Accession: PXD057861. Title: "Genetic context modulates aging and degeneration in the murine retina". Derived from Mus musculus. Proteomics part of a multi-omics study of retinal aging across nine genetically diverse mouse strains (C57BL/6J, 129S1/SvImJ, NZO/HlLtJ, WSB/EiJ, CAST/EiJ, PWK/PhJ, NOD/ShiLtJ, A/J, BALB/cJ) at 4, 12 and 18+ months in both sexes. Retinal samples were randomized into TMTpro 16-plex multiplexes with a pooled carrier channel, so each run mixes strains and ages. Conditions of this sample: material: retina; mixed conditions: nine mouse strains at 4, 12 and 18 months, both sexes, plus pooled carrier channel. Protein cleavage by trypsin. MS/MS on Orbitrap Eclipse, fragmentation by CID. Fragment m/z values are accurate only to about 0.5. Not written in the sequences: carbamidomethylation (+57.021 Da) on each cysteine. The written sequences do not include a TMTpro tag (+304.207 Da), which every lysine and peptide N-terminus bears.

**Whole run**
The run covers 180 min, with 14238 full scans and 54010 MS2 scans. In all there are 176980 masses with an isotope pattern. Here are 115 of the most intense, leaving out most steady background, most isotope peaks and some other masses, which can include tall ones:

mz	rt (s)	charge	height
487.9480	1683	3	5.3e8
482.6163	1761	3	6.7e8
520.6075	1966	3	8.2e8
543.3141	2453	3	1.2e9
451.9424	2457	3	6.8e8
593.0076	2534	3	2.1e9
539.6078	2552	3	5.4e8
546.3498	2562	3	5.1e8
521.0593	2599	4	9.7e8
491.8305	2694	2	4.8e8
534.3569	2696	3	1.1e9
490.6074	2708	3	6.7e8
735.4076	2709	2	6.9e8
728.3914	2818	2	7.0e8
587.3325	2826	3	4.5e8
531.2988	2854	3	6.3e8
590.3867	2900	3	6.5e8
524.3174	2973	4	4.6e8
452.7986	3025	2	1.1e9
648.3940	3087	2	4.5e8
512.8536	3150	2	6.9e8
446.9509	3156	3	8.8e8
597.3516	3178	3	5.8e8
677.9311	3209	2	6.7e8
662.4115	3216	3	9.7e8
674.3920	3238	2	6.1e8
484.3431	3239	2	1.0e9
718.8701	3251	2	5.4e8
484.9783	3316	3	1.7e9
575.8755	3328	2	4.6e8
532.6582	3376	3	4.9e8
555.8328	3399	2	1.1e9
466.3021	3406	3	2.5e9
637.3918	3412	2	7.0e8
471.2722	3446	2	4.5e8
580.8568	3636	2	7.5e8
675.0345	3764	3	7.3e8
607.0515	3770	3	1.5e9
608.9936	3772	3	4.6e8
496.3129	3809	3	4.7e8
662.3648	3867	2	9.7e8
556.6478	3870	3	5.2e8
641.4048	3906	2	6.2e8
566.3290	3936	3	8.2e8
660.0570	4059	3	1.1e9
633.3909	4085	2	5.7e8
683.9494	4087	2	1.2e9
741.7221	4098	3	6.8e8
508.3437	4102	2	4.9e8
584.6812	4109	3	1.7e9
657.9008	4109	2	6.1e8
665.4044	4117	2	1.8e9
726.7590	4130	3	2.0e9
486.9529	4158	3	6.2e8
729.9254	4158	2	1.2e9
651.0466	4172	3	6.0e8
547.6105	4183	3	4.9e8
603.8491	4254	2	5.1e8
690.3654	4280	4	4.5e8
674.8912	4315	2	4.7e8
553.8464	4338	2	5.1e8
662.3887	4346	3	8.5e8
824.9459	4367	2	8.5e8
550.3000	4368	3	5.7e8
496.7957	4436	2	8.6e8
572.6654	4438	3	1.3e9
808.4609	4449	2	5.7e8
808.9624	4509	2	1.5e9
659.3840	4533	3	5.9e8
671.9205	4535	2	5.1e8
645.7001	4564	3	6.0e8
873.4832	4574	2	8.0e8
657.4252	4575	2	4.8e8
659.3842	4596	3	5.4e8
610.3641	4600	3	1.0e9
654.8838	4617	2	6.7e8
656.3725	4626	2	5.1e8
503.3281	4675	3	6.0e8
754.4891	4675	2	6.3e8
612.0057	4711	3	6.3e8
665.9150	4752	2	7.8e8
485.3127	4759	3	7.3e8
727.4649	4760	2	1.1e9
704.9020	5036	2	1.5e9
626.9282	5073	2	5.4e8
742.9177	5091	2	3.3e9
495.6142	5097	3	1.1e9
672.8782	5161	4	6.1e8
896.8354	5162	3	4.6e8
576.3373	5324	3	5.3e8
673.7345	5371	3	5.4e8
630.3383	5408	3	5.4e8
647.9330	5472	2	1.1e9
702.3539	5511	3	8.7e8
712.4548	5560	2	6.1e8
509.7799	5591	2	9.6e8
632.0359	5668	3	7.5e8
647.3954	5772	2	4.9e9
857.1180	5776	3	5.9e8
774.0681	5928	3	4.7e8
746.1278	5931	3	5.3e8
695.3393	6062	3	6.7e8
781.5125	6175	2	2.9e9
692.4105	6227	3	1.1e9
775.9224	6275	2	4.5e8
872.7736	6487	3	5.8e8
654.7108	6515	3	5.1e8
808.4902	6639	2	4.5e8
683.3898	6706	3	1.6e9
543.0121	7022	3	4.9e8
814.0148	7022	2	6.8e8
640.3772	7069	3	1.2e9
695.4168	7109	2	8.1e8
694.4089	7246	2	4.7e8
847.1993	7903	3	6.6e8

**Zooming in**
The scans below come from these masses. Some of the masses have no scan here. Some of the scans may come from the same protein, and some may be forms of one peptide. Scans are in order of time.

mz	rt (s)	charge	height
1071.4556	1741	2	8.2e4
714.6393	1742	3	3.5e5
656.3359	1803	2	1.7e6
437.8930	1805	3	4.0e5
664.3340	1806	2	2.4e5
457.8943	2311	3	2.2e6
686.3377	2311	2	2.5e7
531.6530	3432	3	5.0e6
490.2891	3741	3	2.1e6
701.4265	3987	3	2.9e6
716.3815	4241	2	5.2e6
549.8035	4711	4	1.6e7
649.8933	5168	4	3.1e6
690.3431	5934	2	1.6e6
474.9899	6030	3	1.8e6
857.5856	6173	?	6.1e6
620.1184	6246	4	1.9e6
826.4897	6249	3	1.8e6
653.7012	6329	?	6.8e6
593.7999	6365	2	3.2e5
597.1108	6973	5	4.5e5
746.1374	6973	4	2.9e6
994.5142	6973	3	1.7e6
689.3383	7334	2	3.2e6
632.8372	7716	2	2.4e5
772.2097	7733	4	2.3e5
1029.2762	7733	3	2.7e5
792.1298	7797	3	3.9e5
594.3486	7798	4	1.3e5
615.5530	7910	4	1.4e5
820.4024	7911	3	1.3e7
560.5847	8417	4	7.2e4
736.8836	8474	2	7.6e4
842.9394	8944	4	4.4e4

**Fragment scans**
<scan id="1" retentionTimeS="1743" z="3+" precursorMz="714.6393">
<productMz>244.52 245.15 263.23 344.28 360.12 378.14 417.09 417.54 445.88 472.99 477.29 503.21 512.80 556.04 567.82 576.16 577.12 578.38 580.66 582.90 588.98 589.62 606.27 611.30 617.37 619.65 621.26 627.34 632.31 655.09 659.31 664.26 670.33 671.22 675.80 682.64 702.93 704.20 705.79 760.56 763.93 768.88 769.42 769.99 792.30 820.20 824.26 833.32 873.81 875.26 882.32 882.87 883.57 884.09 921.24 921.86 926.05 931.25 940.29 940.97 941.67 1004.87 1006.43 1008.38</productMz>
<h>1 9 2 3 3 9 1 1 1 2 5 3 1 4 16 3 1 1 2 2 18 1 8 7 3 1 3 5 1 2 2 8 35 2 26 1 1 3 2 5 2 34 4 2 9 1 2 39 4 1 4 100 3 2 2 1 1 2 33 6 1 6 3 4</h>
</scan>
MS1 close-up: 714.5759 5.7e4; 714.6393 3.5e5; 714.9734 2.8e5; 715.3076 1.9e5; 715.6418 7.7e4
Leading candidate: RGGGSGGGDESEGEEVDED
Reliability: 99%
Assignments: y2-H2O at 245.15, y3-H2O at 360.12, y3 at 378.14, y4 at 477.29, b9++ at 503.21, b10++ at 567.82, y5 at 606.27, b11++ at 611.30, b12++ at 675.80, b14++ at 768.88, y7 at 792.30, b15++ at 833.32, b16++ at 882.87, y8 at 921.24, b17++ at 940.29, b18++ at 1004.87, y9 at 1008.38

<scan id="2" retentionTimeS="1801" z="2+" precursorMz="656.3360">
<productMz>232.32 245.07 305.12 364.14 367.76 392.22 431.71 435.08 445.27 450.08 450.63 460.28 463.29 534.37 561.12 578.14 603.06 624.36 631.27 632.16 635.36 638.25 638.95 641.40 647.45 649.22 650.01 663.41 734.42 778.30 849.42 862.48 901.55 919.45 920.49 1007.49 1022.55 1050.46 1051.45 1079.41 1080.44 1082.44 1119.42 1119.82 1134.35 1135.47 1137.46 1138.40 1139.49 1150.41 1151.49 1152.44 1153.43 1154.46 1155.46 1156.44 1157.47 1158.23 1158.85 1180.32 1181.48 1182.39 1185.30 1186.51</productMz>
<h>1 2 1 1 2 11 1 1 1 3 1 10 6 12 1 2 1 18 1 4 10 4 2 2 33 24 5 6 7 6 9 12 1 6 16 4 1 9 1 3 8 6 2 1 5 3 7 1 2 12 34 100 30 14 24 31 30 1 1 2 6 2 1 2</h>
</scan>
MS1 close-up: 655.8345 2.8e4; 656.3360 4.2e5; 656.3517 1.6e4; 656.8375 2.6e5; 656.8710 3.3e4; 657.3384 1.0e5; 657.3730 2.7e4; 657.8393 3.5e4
Leading candidate: SAAEAQGMSR
Reliability: 99%
Assignments: y2-NH3 at 245.07, b1 at 392.22, y4 at 450.08, b2 at 463.29, b3 at 534.37, a4 at 635.36, p-H2O++ at 647.45, y6 at 649.22, b4 at 663.41, b5 at 734.42, y7 at 778.30, y8 at 849.42, b6 at 862.48, b7 at 919.45, y9 at 920.49, b8 at 1050.46, b8 isotope at 1051.45, b9-H2O at 1119.42, b9 at 1137.46, b9 isotope at 1138.40

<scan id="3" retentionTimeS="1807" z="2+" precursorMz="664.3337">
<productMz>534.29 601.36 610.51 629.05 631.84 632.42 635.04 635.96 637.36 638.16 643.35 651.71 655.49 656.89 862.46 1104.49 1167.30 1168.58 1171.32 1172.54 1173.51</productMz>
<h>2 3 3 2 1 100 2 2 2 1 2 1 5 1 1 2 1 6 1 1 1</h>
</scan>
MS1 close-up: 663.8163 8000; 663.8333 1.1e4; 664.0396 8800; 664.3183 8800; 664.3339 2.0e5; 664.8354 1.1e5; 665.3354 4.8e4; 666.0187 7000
Leading candidate: SAAEAQGM[+15.9949]SR
Reliability: 60%
Could also be: none of these [40%]
Assignments: p-H2O++ at 655.49, b6 at 862.46

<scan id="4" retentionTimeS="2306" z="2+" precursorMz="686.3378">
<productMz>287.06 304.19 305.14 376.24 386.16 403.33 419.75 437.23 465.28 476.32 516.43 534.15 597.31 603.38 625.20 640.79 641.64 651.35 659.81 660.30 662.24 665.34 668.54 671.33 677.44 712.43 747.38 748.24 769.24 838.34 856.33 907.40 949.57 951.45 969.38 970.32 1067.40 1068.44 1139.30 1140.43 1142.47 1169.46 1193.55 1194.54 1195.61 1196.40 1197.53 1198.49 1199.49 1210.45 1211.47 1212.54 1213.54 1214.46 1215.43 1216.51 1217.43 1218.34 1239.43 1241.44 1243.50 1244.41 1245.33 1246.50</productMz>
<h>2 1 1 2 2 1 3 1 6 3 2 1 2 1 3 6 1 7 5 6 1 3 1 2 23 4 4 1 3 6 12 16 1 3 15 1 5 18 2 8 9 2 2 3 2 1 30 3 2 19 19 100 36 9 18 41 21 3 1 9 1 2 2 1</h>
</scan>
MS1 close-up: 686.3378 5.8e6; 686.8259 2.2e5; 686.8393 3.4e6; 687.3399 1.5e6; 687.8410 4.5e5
Leading candidate: CCSGSLVER
Reliability: 99%
Assignments: y3-NH3 at 386.16, b1 at 465.28, b2 at 625.20, y6 at 660.30, p-H2O++ at 677.44, b3 at 712.43, y7 at 747.38, y7 isotope at 748.24, b4 at 769.24, b5-H2O at 838.34, b5 at 856.33, y8 at 907.40, b6-H2O at 951.45, b6 at 969.38, b6 isotope at 970.32, b7 at 1068.44, b8 at 1197.53, b8 isotope at 1198.49

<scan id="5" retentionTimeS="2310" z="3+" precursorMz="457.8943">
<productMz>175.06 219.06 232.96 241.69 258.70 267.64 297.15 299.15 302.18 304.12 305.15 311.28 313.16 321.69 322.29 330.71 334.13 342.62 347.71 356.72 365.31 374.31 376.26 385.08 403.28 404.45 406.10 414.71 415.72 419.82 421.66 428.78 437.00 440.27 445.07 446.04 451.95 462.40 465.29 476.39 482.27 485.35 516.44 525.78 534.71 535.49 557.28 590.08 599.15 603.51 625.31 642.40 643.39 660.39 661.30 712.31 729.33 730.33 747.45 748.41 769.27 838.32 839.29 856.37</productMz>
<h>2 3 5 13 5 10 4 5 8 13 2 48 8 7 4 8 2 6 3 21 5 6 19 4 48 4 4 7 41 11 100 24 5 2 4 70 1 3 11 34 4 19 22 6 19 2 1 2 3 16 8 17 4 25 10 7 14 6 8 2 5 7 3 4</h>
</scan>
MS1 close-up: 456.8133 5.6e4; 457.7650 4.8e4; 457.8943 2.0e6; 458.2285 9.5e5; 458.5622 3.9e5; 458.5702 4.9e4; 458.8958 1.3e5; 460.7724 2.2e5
Same neutral mass as scan 4, in a different charge state and at about the same time. Shared peaks include scan 4's b1, b2, b3, b4, b5, y6 and y7.
Leading candidate: CCSGSLVER
Reliability: 99%
Assignments: y4++ at 258.70, y5++ at 302.18, y2 at 304.12, b2++ at 313.16, y6++ at 330.71, b3++ at 356.72, y7++ at 374.31, b4-H2O++ at 376.26, y3 at 403.28, y3 isotope at 404.45, b5-H2O++ at 419.82, b5++ at 428.78, b1 at 465.29, b6-H2O++ at 476.39, b6++ at 485.35, y4 at 516.44, b7++ at 534.71, y5 at 603.51, b2 at 625.31, y6-H2O at 642.40, y6 at 660.39, y6 isotope at 661.30, b3 at 712.31, y7 at 747.45, y7 isotope at 748.41, b4 at 769.27, b5 at 856.37

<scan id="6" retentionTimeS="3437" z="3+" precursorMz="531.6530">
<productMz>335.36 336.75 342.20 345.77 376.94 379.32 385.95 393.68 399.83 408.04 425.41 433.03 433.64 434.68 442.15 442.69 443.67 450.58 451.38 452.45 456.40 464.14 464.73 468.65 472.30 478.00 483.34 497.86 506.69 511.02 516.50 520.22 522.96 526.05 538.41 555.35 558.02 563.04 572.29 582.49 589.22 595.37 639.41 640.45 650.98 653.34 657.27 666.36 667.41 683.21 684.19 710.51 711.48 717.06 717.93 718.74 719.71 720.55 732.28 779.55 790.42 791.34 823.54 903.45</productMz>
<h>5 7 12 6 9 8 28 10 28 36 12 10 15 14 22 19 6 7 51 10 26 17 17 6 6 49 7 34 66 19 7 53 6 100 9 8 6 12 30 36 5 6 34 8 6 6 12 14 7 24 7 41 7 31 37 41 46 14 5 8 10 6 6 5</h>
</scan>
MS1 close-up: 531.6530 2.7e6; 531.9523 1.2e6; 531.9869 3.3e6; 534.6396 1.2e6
Leading candidate: QLHSLAGMK
Reliability: 99%
Assignments: b3++ at 342.20, b4-H2O++ at 376.94, b4++ at 385.95, b5++ at 442.69, y1 at 451.38, y1 isotope at 452.45, b6++ at 478.00, b7++ at 506.69, p-H2O+++ at 526.05, b8-H2O++ at 563.04, b8++ at 572.29, y2 at 582.49, y3 at 639.41, y3 isotope at 640.45, b3-NH3 at 666.36, b3-NH3 isotope at 667.41, y4 at 710.51, y4 isotope at 711.48, y5 at 823.54

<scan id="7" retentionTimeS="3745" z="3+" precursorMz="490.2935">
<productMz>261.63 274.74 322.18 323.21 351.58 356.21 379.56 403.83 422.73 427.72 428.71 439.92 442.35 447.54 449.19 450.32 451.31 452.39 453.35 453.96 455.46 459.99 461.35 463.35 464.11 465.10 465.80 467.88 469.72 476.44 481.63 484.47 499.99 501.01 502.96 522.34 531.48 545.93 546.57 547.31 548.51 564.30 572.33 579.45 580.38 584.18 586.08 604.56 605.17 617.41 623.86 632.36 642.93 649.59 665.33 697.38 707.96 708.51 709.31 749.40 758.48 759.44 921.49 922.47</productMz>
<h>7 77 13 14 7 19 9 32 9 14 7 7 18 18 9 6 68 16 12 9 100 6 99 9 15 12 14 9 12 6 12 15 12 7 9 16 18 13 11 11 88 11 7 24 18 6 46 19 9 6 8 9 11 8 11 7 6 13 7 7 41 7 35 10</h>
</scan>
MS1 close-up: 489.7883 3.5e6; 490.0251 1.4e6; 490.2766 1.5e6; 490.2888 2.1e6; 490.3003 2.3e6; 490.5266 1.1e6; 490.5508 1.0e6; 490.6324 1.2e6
Leading candidate: IEPNYPK
Reliability: 90%
Assignments: y1 at 451.31, y1 isotope at 452.39, b5++ at 461.35, p-H2O+++ at 484.47, b2 at 547.31, y2 at 548.51, b4 at 758.48, b4 isotope at 759.44, b5 at 921.49

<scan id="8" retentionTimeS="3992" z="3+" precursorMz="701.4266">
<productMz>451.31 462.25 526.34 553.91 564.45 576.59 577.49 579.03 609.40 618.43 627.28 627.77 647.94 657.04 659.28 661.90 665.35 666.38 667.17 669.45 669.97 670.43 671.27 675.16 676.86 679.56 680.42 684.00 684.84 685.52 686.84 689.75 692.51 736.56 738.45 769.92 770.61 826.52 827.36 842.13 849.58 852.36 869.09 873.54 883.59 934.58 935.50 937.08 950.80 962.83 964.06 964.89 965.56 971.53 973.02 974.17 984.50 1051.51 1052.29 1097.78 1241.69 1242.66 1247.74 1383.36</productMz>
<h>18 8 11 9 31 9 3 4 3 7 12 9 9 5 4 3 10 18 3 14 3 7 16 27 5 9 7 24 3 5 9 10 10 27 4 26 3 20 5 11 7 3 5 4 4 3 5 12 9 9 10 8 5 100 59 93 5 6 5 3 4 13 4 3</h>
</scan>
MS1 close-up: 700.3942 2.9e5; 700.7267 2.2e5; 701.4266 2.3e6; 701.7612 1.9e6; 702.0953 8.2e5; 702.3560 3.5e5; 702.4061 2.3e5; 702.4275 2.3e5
Leading candidate: DKAQTTLGDLK
Reliability: 99%
Assignments: y1 at 451.31, y7++ or b4++ at 526.34, y2 at 564.45, b6++ at 627.28, b7-H2O++ at 675.16, y3 at 679.56, b7++ at 684.00, y4 at 736.56, b9++ at 769.92, b10++ at 826.52, y10++ at 842.13, y5 at 849.58, y6 at 950.80

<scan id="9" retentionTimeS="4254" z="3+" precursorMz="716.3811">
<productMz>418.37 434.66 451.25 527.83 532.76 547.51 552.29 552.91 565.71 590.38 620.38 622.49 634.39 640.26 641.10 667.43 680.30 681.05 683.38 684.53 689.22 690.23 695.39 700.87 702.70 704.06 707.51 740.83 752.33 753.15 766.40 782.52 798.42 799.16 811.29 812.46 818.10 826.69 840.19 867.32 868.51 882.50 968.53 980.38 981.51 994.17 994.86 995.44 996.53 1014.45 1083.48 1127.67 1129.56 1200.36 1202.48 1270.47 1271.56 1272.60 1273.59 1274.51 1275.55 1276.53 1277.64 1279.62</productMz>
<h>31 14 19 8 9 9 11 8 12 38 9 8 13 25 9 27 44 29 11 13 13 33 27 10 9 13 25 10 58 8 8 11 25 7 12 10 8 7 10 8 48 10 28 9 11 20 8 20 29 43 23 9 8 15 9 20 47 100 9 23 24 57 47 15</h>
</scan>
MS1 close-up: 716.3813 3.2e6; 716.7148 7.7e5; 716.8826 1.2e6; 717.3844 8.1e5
Leading candidate: IESPHPVDWDDTK
Reliability: 99%
Assignments: b1 at 418.37, y1 at 451.25, b7++ at 532.76, b2 at 547.51, y2 at 552.29, b8++ at 590.38, b3 at 634.39, y8++ at 640.26, y3 at 667.43, b9++ at 683.38, b10++ at 740.83, y4 at 782.52, b11++ at 798.42, b5 at 868.51, y5 at 968.53, y6 at 1083.48, y8 at 1279.62

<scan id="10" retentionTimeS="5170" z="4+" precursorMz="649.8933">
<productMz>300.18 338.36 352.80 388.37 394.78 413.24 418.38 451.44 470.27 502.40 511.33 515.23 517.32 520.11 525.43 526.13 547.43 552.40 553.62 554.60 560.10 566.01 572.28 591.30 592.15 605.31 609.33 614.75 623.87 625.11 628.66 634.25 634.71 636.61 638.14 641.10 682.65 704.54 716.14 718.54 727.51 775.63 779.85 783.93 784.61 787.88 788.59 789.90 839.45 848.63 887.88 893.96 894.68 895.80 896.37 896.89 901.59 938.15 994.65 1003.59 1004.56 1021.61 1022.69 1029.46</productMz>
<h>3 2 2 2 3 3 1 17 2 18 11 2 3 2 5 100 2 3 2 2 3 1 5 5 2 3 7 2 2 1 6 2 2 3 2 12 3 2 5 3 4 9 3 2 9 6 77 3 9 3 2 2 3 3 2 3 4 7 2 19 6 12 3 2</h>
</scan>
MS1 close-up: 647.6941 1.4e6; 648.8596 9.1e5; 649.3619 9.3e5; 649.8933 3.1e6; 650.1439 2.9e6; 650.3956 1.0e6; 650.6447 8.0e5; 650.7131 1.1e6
Leading candidate: LIEQLQNKPSDLGTK
Reliability: 99%
Assignments: y1 at 451.44, y7-H2O++ at 502.40, y7++ at 511.33, y2 at 552.40, y3-H2O at 591.30, y3-H2O isotope at 592.15, y3 at 609.33, y4-H2O at 704.54, y9-H2O++ at 775.63, y9++ at 784.61, b4 or b8++ at 788.59, y10-H2O++ at 839.45, y10++ at 848.63, b5 at 901.59, b11++ at 938.15, b12++ at 994.65, y7-H2O at 1003.59, y7-H2O isotope at 1004.56, y7 at 1021.61, y7 isotope at 1022.69

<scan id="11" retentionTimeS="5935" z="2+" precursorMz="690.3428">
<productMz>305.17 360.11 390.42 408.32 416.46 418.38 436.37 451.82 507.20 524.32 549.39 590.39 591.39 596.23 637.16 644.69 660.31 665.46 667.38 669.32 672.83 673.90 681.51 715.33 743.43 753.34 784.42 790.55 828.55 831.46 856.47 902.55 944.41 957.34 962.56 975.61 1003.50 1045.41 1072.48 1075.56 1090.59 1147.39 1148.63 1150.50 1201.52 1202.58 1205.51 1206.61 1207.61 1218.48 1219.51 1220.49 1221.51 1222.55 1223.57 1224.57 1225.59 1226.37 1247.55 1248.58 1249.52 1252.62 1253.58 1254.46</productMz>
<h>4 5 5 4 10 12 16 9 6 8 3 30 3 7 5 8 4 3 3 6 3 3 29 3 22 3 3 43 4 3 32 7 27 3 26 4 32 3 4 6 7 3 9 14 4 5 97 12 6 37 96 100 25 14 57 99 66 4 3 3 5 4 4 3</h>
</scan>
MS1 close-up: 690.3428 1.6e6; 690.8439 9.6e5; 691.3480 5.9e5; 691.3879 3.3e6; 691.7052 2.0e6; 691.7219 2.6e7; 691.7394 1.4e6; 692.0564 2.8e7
Leading candidate: MCFLFSDR
Reliability: 99%
Assignments: y3-NH3 at 360.11, a1 at 408.32, b1 at 436.37, y4-NH3 at 507.20, y4 at 524.32, b2 at 596.23, p-H2O++ at 681.51, a3 at 715.33, b3 at 743.43, y6 at 784.42, a4 at 828.55, b4 at 856.47, y7 at 944.41, a5 at 975.61, b5 at 1003.50, b6-H2O at 1072.48, b6 at 1090.59, b7 at 1205.51, b7 isotope at 1206.61

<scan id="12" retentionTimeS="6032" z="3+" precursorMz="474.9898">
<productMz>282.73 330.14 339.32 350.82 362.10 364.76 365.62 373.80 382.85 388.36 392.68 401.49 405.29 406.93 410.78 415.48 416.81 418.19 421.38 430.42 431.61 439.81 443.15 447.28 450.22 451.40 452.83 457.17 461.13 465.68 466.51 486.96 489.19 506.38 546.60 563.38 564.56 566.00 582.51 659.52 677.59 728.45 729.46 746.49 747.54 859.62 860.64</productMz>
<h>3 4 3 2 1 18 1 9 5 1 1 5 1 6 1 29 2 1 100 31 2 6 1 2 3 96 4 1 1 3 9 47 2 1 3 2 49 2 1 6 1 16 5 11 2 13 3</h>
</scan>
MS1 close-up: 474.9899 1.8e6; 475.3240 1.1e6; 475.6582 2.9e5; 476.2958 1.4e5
Leading candidate: LAVASLLK
Reliability: 70%
Could also be: QLLSIIK [5%]; QILSILK [5%]; QLLSLLK [5%]
Assignments for the leading candidate: y2++ at 282.73, y3++ at 339.32, b5-H2O++ at 364.76, b5++ or y4-H2O++ at 373.80, y4++ at 382.85, b6-H2O++ at 421.38, b6++ at 430.42, y1 at 451.40, b7++ at 486.96, y2 at 564.56, b5-H2O at 728.45, b5-H2O isotope at 729.46, b5 at 746.49, b5 isotope at 747.54, b6 at 859.62, b6 isotope at 860.64

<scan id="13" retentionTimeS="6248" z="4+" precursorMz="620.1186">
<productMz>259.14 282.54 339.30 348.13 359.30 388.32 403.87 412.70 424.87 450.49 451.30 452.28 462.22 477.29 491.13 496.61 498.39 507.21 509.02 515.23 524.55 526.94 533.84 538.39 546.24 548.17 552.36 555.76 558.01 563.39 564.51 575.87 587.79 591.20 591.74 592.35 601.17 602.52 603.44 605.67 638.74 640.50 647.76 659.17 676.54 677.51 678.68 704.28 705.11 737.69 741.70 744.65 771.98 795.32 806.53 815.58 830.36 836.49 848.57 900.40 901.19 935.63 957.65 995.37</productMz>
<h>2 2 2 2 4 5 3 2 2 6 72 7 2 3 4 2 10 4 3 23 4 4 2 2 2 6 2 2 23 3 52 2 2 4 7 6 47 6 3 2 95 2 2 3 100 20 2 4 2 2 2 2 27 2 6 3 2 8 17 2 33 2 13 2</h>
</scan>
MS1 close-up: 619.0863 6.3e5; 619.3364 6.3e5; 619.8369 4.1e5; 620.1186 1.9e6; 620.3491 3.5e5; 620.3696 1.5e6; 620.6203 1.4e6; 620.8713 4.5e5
Leading candidate: TTLPMFDKEELLK
Reliability: 99%
Assignments: y3++ at 339.30, y1 at 451.30, y1 isotope at 452.28, b6++ at 498.39, y2 at 564.51, a3 at 592.35, y3 at 677.51, y3 isotope at 678.68, b8++ at 771.98, y4 at 806.53, y8++ at 815.58, b9++ at 836.49, b5 at 848.57, b10++ at 901.19, y5 at 935.63, b11++ at 957.65

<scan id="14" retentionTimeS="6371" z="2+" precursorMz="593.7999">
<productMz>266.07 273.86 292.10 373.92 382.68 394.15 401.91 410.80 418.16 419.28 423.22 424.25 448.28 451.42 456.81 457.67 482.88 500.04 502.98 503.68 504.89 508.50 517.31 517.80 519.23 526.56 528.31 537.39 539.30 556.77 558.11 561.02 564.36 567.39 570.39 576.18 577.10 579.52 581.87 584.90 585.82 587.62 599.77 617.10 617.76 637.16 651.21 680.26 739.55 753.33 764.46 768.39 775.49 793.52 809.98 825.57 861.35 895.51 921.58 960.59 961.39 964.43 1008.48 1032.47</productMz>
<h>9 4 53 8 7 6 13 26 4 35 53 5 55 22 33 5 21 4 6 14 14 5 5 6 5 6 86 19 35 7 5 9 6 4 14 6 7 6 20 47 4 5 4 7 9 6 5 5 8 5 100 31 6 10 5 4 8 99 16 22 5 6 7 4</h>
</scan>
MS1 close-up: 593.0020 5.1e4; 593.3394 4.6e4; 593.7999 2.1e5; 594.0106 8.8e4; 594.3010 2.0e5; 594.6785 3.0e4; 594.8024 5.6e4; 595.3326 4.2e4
Leading candidate: NPTFMCL
Reliability: 90%
Assignments: y2 at 292.10, b1 at 419.28, y3 at 423.22, y3 isotope at 424.25, y4 at 570.39, p-H2O++ at 584.90, b4 at 764.46, y6 at 768.39, b5 at 895.51

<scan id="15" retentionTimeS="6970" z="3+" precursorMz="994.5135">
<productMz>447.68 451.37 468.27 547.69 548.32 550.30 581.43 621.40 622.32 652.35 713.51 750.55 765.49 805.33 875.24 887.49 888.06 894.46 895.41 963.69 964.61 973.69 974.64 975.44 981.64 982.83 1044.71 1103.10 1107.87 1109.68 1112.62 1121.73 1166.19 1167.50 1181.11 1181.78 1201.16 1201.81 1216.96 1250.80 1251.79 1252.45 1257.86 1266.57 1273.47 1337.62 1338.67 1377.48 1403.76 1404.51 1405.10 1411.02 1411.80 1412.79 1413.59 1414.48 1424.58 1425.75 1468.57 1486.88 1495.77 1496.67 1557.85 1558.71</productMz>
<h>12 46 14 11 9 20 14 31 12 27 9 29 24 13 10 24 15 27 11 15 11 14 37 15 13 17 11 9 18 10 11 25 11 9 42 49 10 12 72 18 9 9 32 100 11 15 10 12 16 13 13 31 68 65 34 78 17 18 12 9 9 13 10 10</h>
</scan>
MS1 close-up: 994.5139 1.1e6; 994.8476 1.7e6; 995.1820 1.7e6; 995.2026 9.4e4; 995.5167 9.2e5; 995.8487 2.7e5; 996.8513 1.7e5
Leading candidate: YLALESMCTLASSEFSHEAVK
Reliability: 99%
Assignments: y1 at 451.37, b1 at 468.27, y2 at 550.30, b2 at 581.43, y3 at 621.40, y3 isotope at 622.32, b3 at 652.35, y4 at 750.55, b4 at 765.49, y12++ at 805.33, y5 at 887.49, b5 at 894.46, b5 isotope at 895.41, y6 at 974.64, y6 isotope at 975.44, b6 at 981.64, y16++ at 1044.71, b7 at 1112.62, y7 at 1121.73, b18++ at 1181.11, y19++ at 1201.16, b19++ at 1216.96, y8 at 1250.80, y8 isotope at 1251.79, y20++ at 1257.86, b20++ at 1266.57, y9 at 1337.62, y9 isotope at 1338.67, y10 at 1424.58, y10 isotope at 1425.75, b10 at 1486.88, y11 at 1495.77, b11 at 1557.85, b11 isotope at 1558.71

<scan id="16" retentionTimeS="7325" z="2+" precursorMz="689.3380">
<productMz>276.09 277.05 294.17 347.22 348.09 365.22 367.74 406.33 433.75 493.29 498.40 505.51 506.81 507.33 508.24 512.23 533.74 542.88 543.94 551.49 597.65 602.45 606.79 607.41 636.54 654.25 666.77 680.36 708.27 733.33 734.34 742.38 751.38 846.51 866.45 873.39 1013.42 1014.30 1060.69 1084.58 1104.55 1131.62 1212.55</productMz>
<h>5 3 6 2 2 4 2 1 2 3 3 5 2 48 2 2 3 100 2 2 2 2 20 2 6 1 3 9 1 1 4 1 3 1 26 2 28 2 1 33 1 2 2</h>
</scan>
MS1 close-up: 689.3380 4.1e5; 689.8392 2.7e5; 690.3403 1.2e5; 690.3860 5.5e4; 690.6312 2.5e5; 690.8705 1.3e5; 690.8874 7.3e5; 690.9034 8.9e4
Leading candidate: TVMDDFAQF
Reliability: 99%
Assignments: y2-H2O at 276.09, y2 at 294.17, y3-NH3 at 348.09, y3 at 365.22, b1 at 406.33, b2 at 505.51, b3 at 636.54, p-H2O++ at 680.36, b4 at 751.38, b5 at 866.45, y7 at 873.39, b6 at 1013.42, b6 isotope at 1014.30, b7 at 1084.58

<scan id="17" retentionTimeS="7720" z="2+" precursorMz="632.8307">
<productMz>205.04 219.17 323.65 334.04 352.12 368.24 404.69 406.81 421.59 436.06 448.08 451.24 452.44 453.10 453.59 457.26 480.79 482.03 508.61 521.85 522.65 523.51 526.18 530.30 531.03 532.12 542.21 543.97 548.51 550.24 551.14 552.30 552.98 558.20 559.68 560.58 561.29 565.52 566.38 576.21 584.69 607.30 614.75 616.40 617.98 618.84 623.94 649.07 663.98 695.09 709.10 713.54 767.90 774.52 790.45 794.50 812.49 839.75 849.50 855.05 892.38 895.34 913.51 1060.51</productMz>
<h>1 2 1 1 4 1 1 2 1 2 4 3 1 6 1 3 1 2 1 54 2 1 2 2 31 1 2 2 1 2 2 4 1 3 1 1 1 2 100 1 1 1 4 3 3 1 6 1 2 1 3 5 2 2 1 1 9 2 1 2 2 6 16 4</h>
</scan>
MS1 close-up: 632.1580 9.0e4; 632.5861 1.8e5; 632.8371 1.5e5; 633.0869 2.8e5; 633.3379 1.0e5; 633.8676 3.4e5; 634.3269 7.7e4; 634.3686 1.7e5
Leading candidate: GFGFVTFAD
Reliability: 99%
Assignments: y3 at 352.12, y4 at 453.10, y5 at 552.30, b3 at 566.38, p-H2O++ at 623.94, b4 at 713.54, b5 at 812.49, b6 at 913.51, b7 at 1060.51

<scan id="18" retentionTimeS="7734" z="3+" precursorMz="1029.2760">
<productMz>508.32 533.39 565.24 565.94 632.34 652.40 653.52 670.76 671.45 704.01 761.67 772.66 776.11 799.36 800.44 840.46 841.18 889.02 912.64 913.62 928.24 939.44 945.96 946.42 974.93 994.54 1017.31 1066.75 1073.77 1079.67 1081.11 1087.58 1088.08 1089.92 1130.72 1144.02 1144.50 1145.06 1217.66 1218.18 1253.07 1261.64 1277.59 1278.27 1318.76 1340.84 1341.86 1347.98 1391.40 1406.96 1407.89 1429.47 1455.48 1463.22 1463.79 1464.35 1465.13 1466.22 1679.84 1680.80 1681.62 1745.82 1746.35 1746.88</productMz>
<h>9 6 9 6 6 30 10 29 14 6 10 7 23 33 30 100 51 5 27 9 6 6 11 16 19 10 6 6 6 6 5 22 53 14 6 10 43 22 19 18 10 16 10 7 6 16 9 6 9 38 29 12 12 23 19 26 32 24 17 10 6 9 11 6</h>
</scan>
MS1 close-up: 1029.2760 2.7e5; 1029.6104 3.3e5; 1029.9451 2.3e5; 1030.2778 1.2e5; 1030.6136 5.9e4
Leading candidate: LDVEFKPLEPNGILLFSGGK
Reliability: 99%
Assignments: y2 at 508.32, b2 at 533.39, y3 at 565.24, b3 at 632.34, y4 at 652.40, y4 isotope at 653.52, y11++ at 704.01, b4 at 761.67, b8++ or y16+++ at 776.11, y5 at 799.36, b9++ at 840.46, b10++ at 889.02, y6 at 912.64, y6 isotope at 913.62, b11++ at 946.42, b12++ at 974.93, b14++ at 1088.08, y15++ at 1089.92, b15++ at 1144.50, b16++ at 1217.66, b17++ at 1261.64, y18++ at 1277.59, b6 at 1340.84, b6 isotope at 1341.86, y11 at 1406.96, y11 isotope at 1407.89, b9 at 1679.84, b9 isotope at 1680.80, y14 at 1745.82

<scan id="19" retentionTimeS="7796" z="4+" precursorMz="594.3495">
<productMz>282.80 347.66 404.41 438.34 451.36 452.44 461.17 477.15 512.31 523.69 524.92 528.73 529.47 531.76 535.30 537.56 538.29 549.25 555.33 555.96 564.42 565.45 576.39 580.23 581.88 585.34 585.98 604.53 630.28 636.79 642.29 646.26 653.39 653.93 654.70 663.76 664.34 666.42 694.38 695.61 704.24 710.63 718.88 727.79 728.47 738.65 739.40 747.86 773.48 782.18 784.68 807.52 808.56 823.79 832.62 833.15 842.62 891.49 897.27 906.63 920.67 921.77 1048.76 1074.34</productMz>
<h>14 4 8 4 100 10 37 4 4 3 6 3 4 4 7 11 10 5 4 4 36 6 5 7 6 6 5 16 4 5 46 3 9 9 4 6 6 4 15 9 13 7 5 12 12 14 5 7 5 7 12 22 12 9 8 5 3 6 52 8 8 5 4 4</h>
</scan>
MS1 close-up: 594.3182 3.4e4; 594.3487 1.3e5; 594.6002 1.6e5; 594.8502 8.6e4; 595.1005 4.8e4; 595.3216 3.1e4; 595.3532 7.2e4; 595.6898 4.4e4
Leading candidate: LLYLLQQETSSTELK
Reliability: 99%
Assignments: y2++ at 282.80, y1 at 451.36, y1 isotope at 452.44, y7++ at 535.30, y2 at 564.42, y2 isotope at 565.45, b8++ at 653.39, a3 at 666.42, b3 at 694.38, b9++ at 704.24, y10++ at 727.79, b10-H2O++ at 738.65, y11++ at 784.68, b4 at 807.52, b4 isotope at 808.56, b13-H2O++ at 897.27, b5 at 920.67, b5 isotope at 921.77, b6 at 1048.76

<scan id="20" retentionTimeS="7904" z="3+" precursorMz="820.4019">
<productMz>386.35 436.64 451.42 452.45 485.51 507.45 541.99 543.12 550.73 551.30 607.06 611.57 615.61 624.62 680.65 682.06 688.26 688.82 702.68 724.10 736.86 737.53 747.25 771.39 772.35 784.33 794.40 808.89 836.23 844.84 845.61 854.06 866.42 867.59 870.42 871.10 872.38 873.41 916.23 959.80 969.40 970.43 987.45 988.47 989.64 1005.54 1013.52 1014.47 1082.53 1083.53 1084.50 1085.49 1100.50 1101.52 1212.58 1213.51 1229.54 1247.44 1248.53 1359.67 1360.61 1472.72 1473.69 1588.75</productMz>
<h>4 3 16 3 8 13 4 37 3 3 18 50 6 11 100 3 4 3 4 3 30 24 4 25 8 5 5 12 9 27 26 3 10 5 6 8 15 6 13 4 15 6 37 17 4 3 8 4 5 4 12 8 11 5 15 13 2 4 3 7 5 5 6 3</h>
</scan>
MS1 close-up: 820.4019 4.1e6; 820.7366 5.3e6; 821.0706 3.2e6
Against scan 16, the neutral mass is about 1081.52 Da heavier. The peaks in common include that scan's b5, b6 and b7.
Leading candidate: TVMDDFAQFLDTCCK
Reliability: 99%
Assignments: y3++ at 386.35, y1 at 451.42, y1 isotope at 452.45, b6++ at 507.45, b7++ at 543.12, y6++ at 550.73, b8++ at 607.06, y2 at 611.57, y7++ at 624.62, b9++ at 680.65, y8++ at 688.26, y9++ at 724.10, b10++ at 736.86, y3 at 771.39, y3 isotope at 772.35, b11++ at 794.40, b12++ at 844.84, b5 at 866.42, b5 isotope at 867.59, y4 at 872.38, y4 isotope at 873.41, y5 at 987.45, y5 isotope at 988.47, b6 at 1013.52, b6 isotope at 1014.47, y6-H2O at 1082.53, b7 at 1084.50, b7 isotope at 1085.49, y6 at 1100.50, y6 isotope at 1101.52, b8 at 1212.58, b8 isotope at 1213.51, y7-H2O at 1229.54, b9 at 1359.67, b9 isotope at 1360.61, b10 at 1472.72, b10 isotope at 1473.69

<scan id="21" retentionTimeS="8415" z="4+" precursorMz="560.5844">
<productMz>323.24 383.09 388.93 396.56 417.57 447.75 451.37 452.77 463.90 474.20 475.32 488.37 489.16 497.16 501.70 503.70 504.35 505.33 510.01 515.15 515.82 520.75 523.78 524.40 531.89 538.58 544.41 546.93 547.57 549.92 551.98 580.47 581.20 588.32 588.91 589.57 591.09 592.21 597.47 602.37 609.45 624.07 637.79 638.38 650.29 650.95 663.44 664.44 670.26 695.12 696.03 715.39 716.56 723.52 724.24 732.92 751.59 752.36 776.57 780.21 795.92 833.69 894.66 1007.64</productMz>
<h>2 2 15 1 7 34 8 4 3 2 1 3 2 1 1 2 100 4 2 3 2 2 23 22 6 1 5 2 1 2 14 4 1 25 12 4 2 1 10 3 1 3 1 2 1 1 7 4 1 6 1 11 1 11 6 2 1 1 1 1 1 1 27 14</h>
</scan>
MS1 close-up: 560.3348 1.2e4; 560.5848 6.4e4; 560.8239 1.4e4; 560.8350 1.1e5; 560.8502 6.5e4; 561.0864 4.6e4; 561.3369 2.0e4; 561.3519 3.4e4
Leading candidate: SLSALGNVISALAEGTK
Reliability: 99%
Assignments: b5++ at 388.93, y1 at 451.37, b8++ at 523.78, b9++ at 580.47, y9-H2O++ at 588.32, y9++ at 597.47, b10++ at 624.07, b4 at 663.44, b4 isotope at 664.44, y12-H2O++ at 723.52

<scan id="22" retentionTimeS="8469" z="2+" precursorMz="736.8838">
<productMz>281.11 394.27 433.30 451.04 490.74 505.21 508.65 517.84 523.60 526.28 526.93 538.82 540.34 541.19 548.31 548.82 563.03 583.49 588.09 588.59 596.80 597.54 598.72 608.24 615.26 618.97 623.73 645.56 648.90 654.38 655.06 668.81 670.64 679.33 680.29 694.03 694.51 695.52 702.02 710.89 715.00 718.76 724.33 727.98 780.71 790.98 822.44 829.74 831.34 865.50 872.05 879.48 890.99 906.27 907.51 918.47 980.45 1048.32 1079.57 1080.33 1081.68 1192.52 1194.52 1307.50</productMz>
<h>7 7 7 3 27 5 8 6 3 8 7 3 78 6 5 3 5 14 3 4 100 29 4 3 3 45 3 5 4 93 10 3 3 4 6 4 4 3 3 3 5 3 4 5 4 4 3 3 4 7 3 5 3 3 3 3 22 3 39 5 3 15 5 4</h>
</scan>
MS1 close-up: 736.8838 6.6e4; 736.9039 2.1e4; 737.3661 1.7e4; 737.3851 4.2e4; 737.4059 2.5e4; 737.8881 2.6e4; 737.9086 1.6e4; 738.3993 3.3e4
Leading candidate: FDLGQDVIDF
Reliability: 90%
Assignments: y2 at 281.11, y3 at 394.27, y5 at 608.24, b5 at 865.50, b6 at 980.45, b7 at 1079.57, b8 at 1192.52

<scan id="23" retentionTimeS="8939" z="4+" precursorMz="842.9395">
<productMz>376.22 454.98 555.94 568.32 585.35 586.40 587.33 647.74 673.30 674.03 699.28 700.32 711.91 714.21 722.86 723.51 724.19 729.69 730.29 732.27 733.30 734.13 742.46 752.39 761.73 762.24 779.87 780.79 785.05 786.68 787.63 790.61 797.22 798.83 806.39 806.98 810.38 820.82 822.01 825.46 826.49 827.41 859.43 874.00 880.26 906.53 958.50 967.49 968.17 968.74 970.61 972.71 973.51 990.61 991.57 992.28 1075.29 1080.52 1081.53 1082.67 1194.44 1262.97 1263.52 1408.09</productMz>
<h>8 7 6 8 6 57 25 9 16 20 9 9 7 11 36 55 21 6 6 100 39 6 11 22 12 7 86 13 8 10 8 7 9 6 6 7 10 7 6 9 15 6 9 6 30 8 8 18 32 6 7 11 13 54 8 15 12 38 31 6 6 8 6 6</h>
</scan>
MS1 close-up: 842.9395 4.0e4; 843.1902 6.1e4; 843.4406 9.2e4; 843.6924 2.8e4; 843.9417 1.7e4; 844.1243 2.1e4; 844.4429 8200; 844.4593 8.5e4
Leading candidate: APLPPPLPEEVIPQPDSSLEILPEDEDGA
Reliability: 60%
Could also be: none of these [40%]
Assignments: b1 at 376.22, b3-H2O at 568.32, b3 at 586.40, b3 isotope at 587.33, y7-H2O at 714.21, y7 at 732.27, y7 isotope at 733.30, b6-H2O at 859.43, y9 at 958.50, b7-H2O at 972.71, b7 at 990.61, b7 isotope at 991.57, b21++ at 1262.97

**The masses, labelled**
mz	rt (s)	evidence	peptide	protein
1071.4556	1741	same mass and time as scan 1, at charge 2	RGGGSGGGDESEGEEVDED	Purb
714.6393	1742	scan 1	RGGGSGGGDESEGEEVDED	Purb
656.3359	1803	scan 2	SAAEAQGMSR	Cplx3
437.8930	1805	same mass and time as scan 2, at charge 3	SAAEAQGMSR	Cplx3
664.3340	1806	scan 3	SAAEAQGM[+15.9949]SR (uncertain)	Cplx3, if the peptide is right
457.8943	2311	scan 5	CCSGSLVER	Alb
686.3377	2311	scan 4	CCSGSLVER	Alb
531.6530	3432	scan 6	QLHSLAGMK	Znf512
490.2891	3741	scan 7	IEPNYPK	Coro2b
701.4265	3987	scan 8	DKAQTTLGDLK	Cplx3
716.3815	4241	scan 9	IESPHPVDWDDTK	Dhx36
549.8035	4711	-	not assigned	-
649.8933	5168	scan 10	LIEQLQNKPSDLGTK	Stip1
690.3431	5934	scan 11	MCFLFSDR	Adsl
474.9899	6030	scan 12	LAVASLLK (uncertain)	-
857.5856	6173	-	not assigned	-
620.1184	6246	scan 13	TTLPMFDKEELLK	Bcat1
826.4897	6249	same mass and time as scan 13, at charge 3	TTLPMFDKEELLK	Bcat1
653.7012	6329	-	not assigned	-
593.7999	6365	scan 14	NPTFMCL	Ap2a1
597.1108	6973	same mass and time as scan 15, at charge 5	YLALESMCTLASSEFSHEAVK	Ap2a1 (or a close relative)
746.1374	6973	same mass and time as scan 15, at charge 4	YLALESMCTLASSEFSHEAVK	Ap2a1 (or a close relative)
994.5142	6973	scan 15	YLALESMCTLASSEFSHEAVK	Ap2a1 (or a close relative)
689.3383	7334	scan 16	TVMDDFAQF	Alb
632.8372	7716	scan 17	GFGFVTFAD	Msi2
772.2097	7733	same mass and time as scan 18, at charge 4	LDVEFKPLEPNGILLFSGGK	Hspg2
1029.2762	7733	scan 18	LDVEFKPLEPNGILLFSGGK	Hspg2
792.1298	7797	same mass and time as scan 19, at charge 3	LLYLLQQETSSTELK	Armc8
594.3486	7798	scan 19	LLYLLQQETSSTELK	Armc8
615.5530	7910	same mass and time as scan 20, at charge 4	TVMDDFAQFLDTCCK	Alb
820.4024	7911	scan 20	TVMDDFAQFLDTCCK	Alb
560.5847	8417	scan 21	SLSALGNVISALAEGTK	Kif5c (or a close relative)
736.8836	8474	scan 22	FDLGQDVIDF	Gdi1 (or a close relative)
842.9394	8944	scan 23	APLPPPLPEEVIPQPDSSLEILPEDEDGA (uncertain)	Tbc1d17, if the peptide is right

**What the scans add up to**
- Scans 2 and 8: 2 peptides of Complexin-3 (Cplx3, Q8R1B5). These scans cover residues 32-41 and 139-149 of its 158 residues. Scan 3 may belong here too.
- Scans 4, 5, 16 and 20: 3 peptides of Albumin (Alb, P07724). These scans cover residues 500-508 and 570-584 of its 608 residues.
- Scans 14 and 15: 2 peptides of AP-2 complex subunit alpha-1 (Ap2a1, P17426). These scans cover residues 124-130 and 347-367 of its 977 residues. 1 of the peptides could also come from a close relative.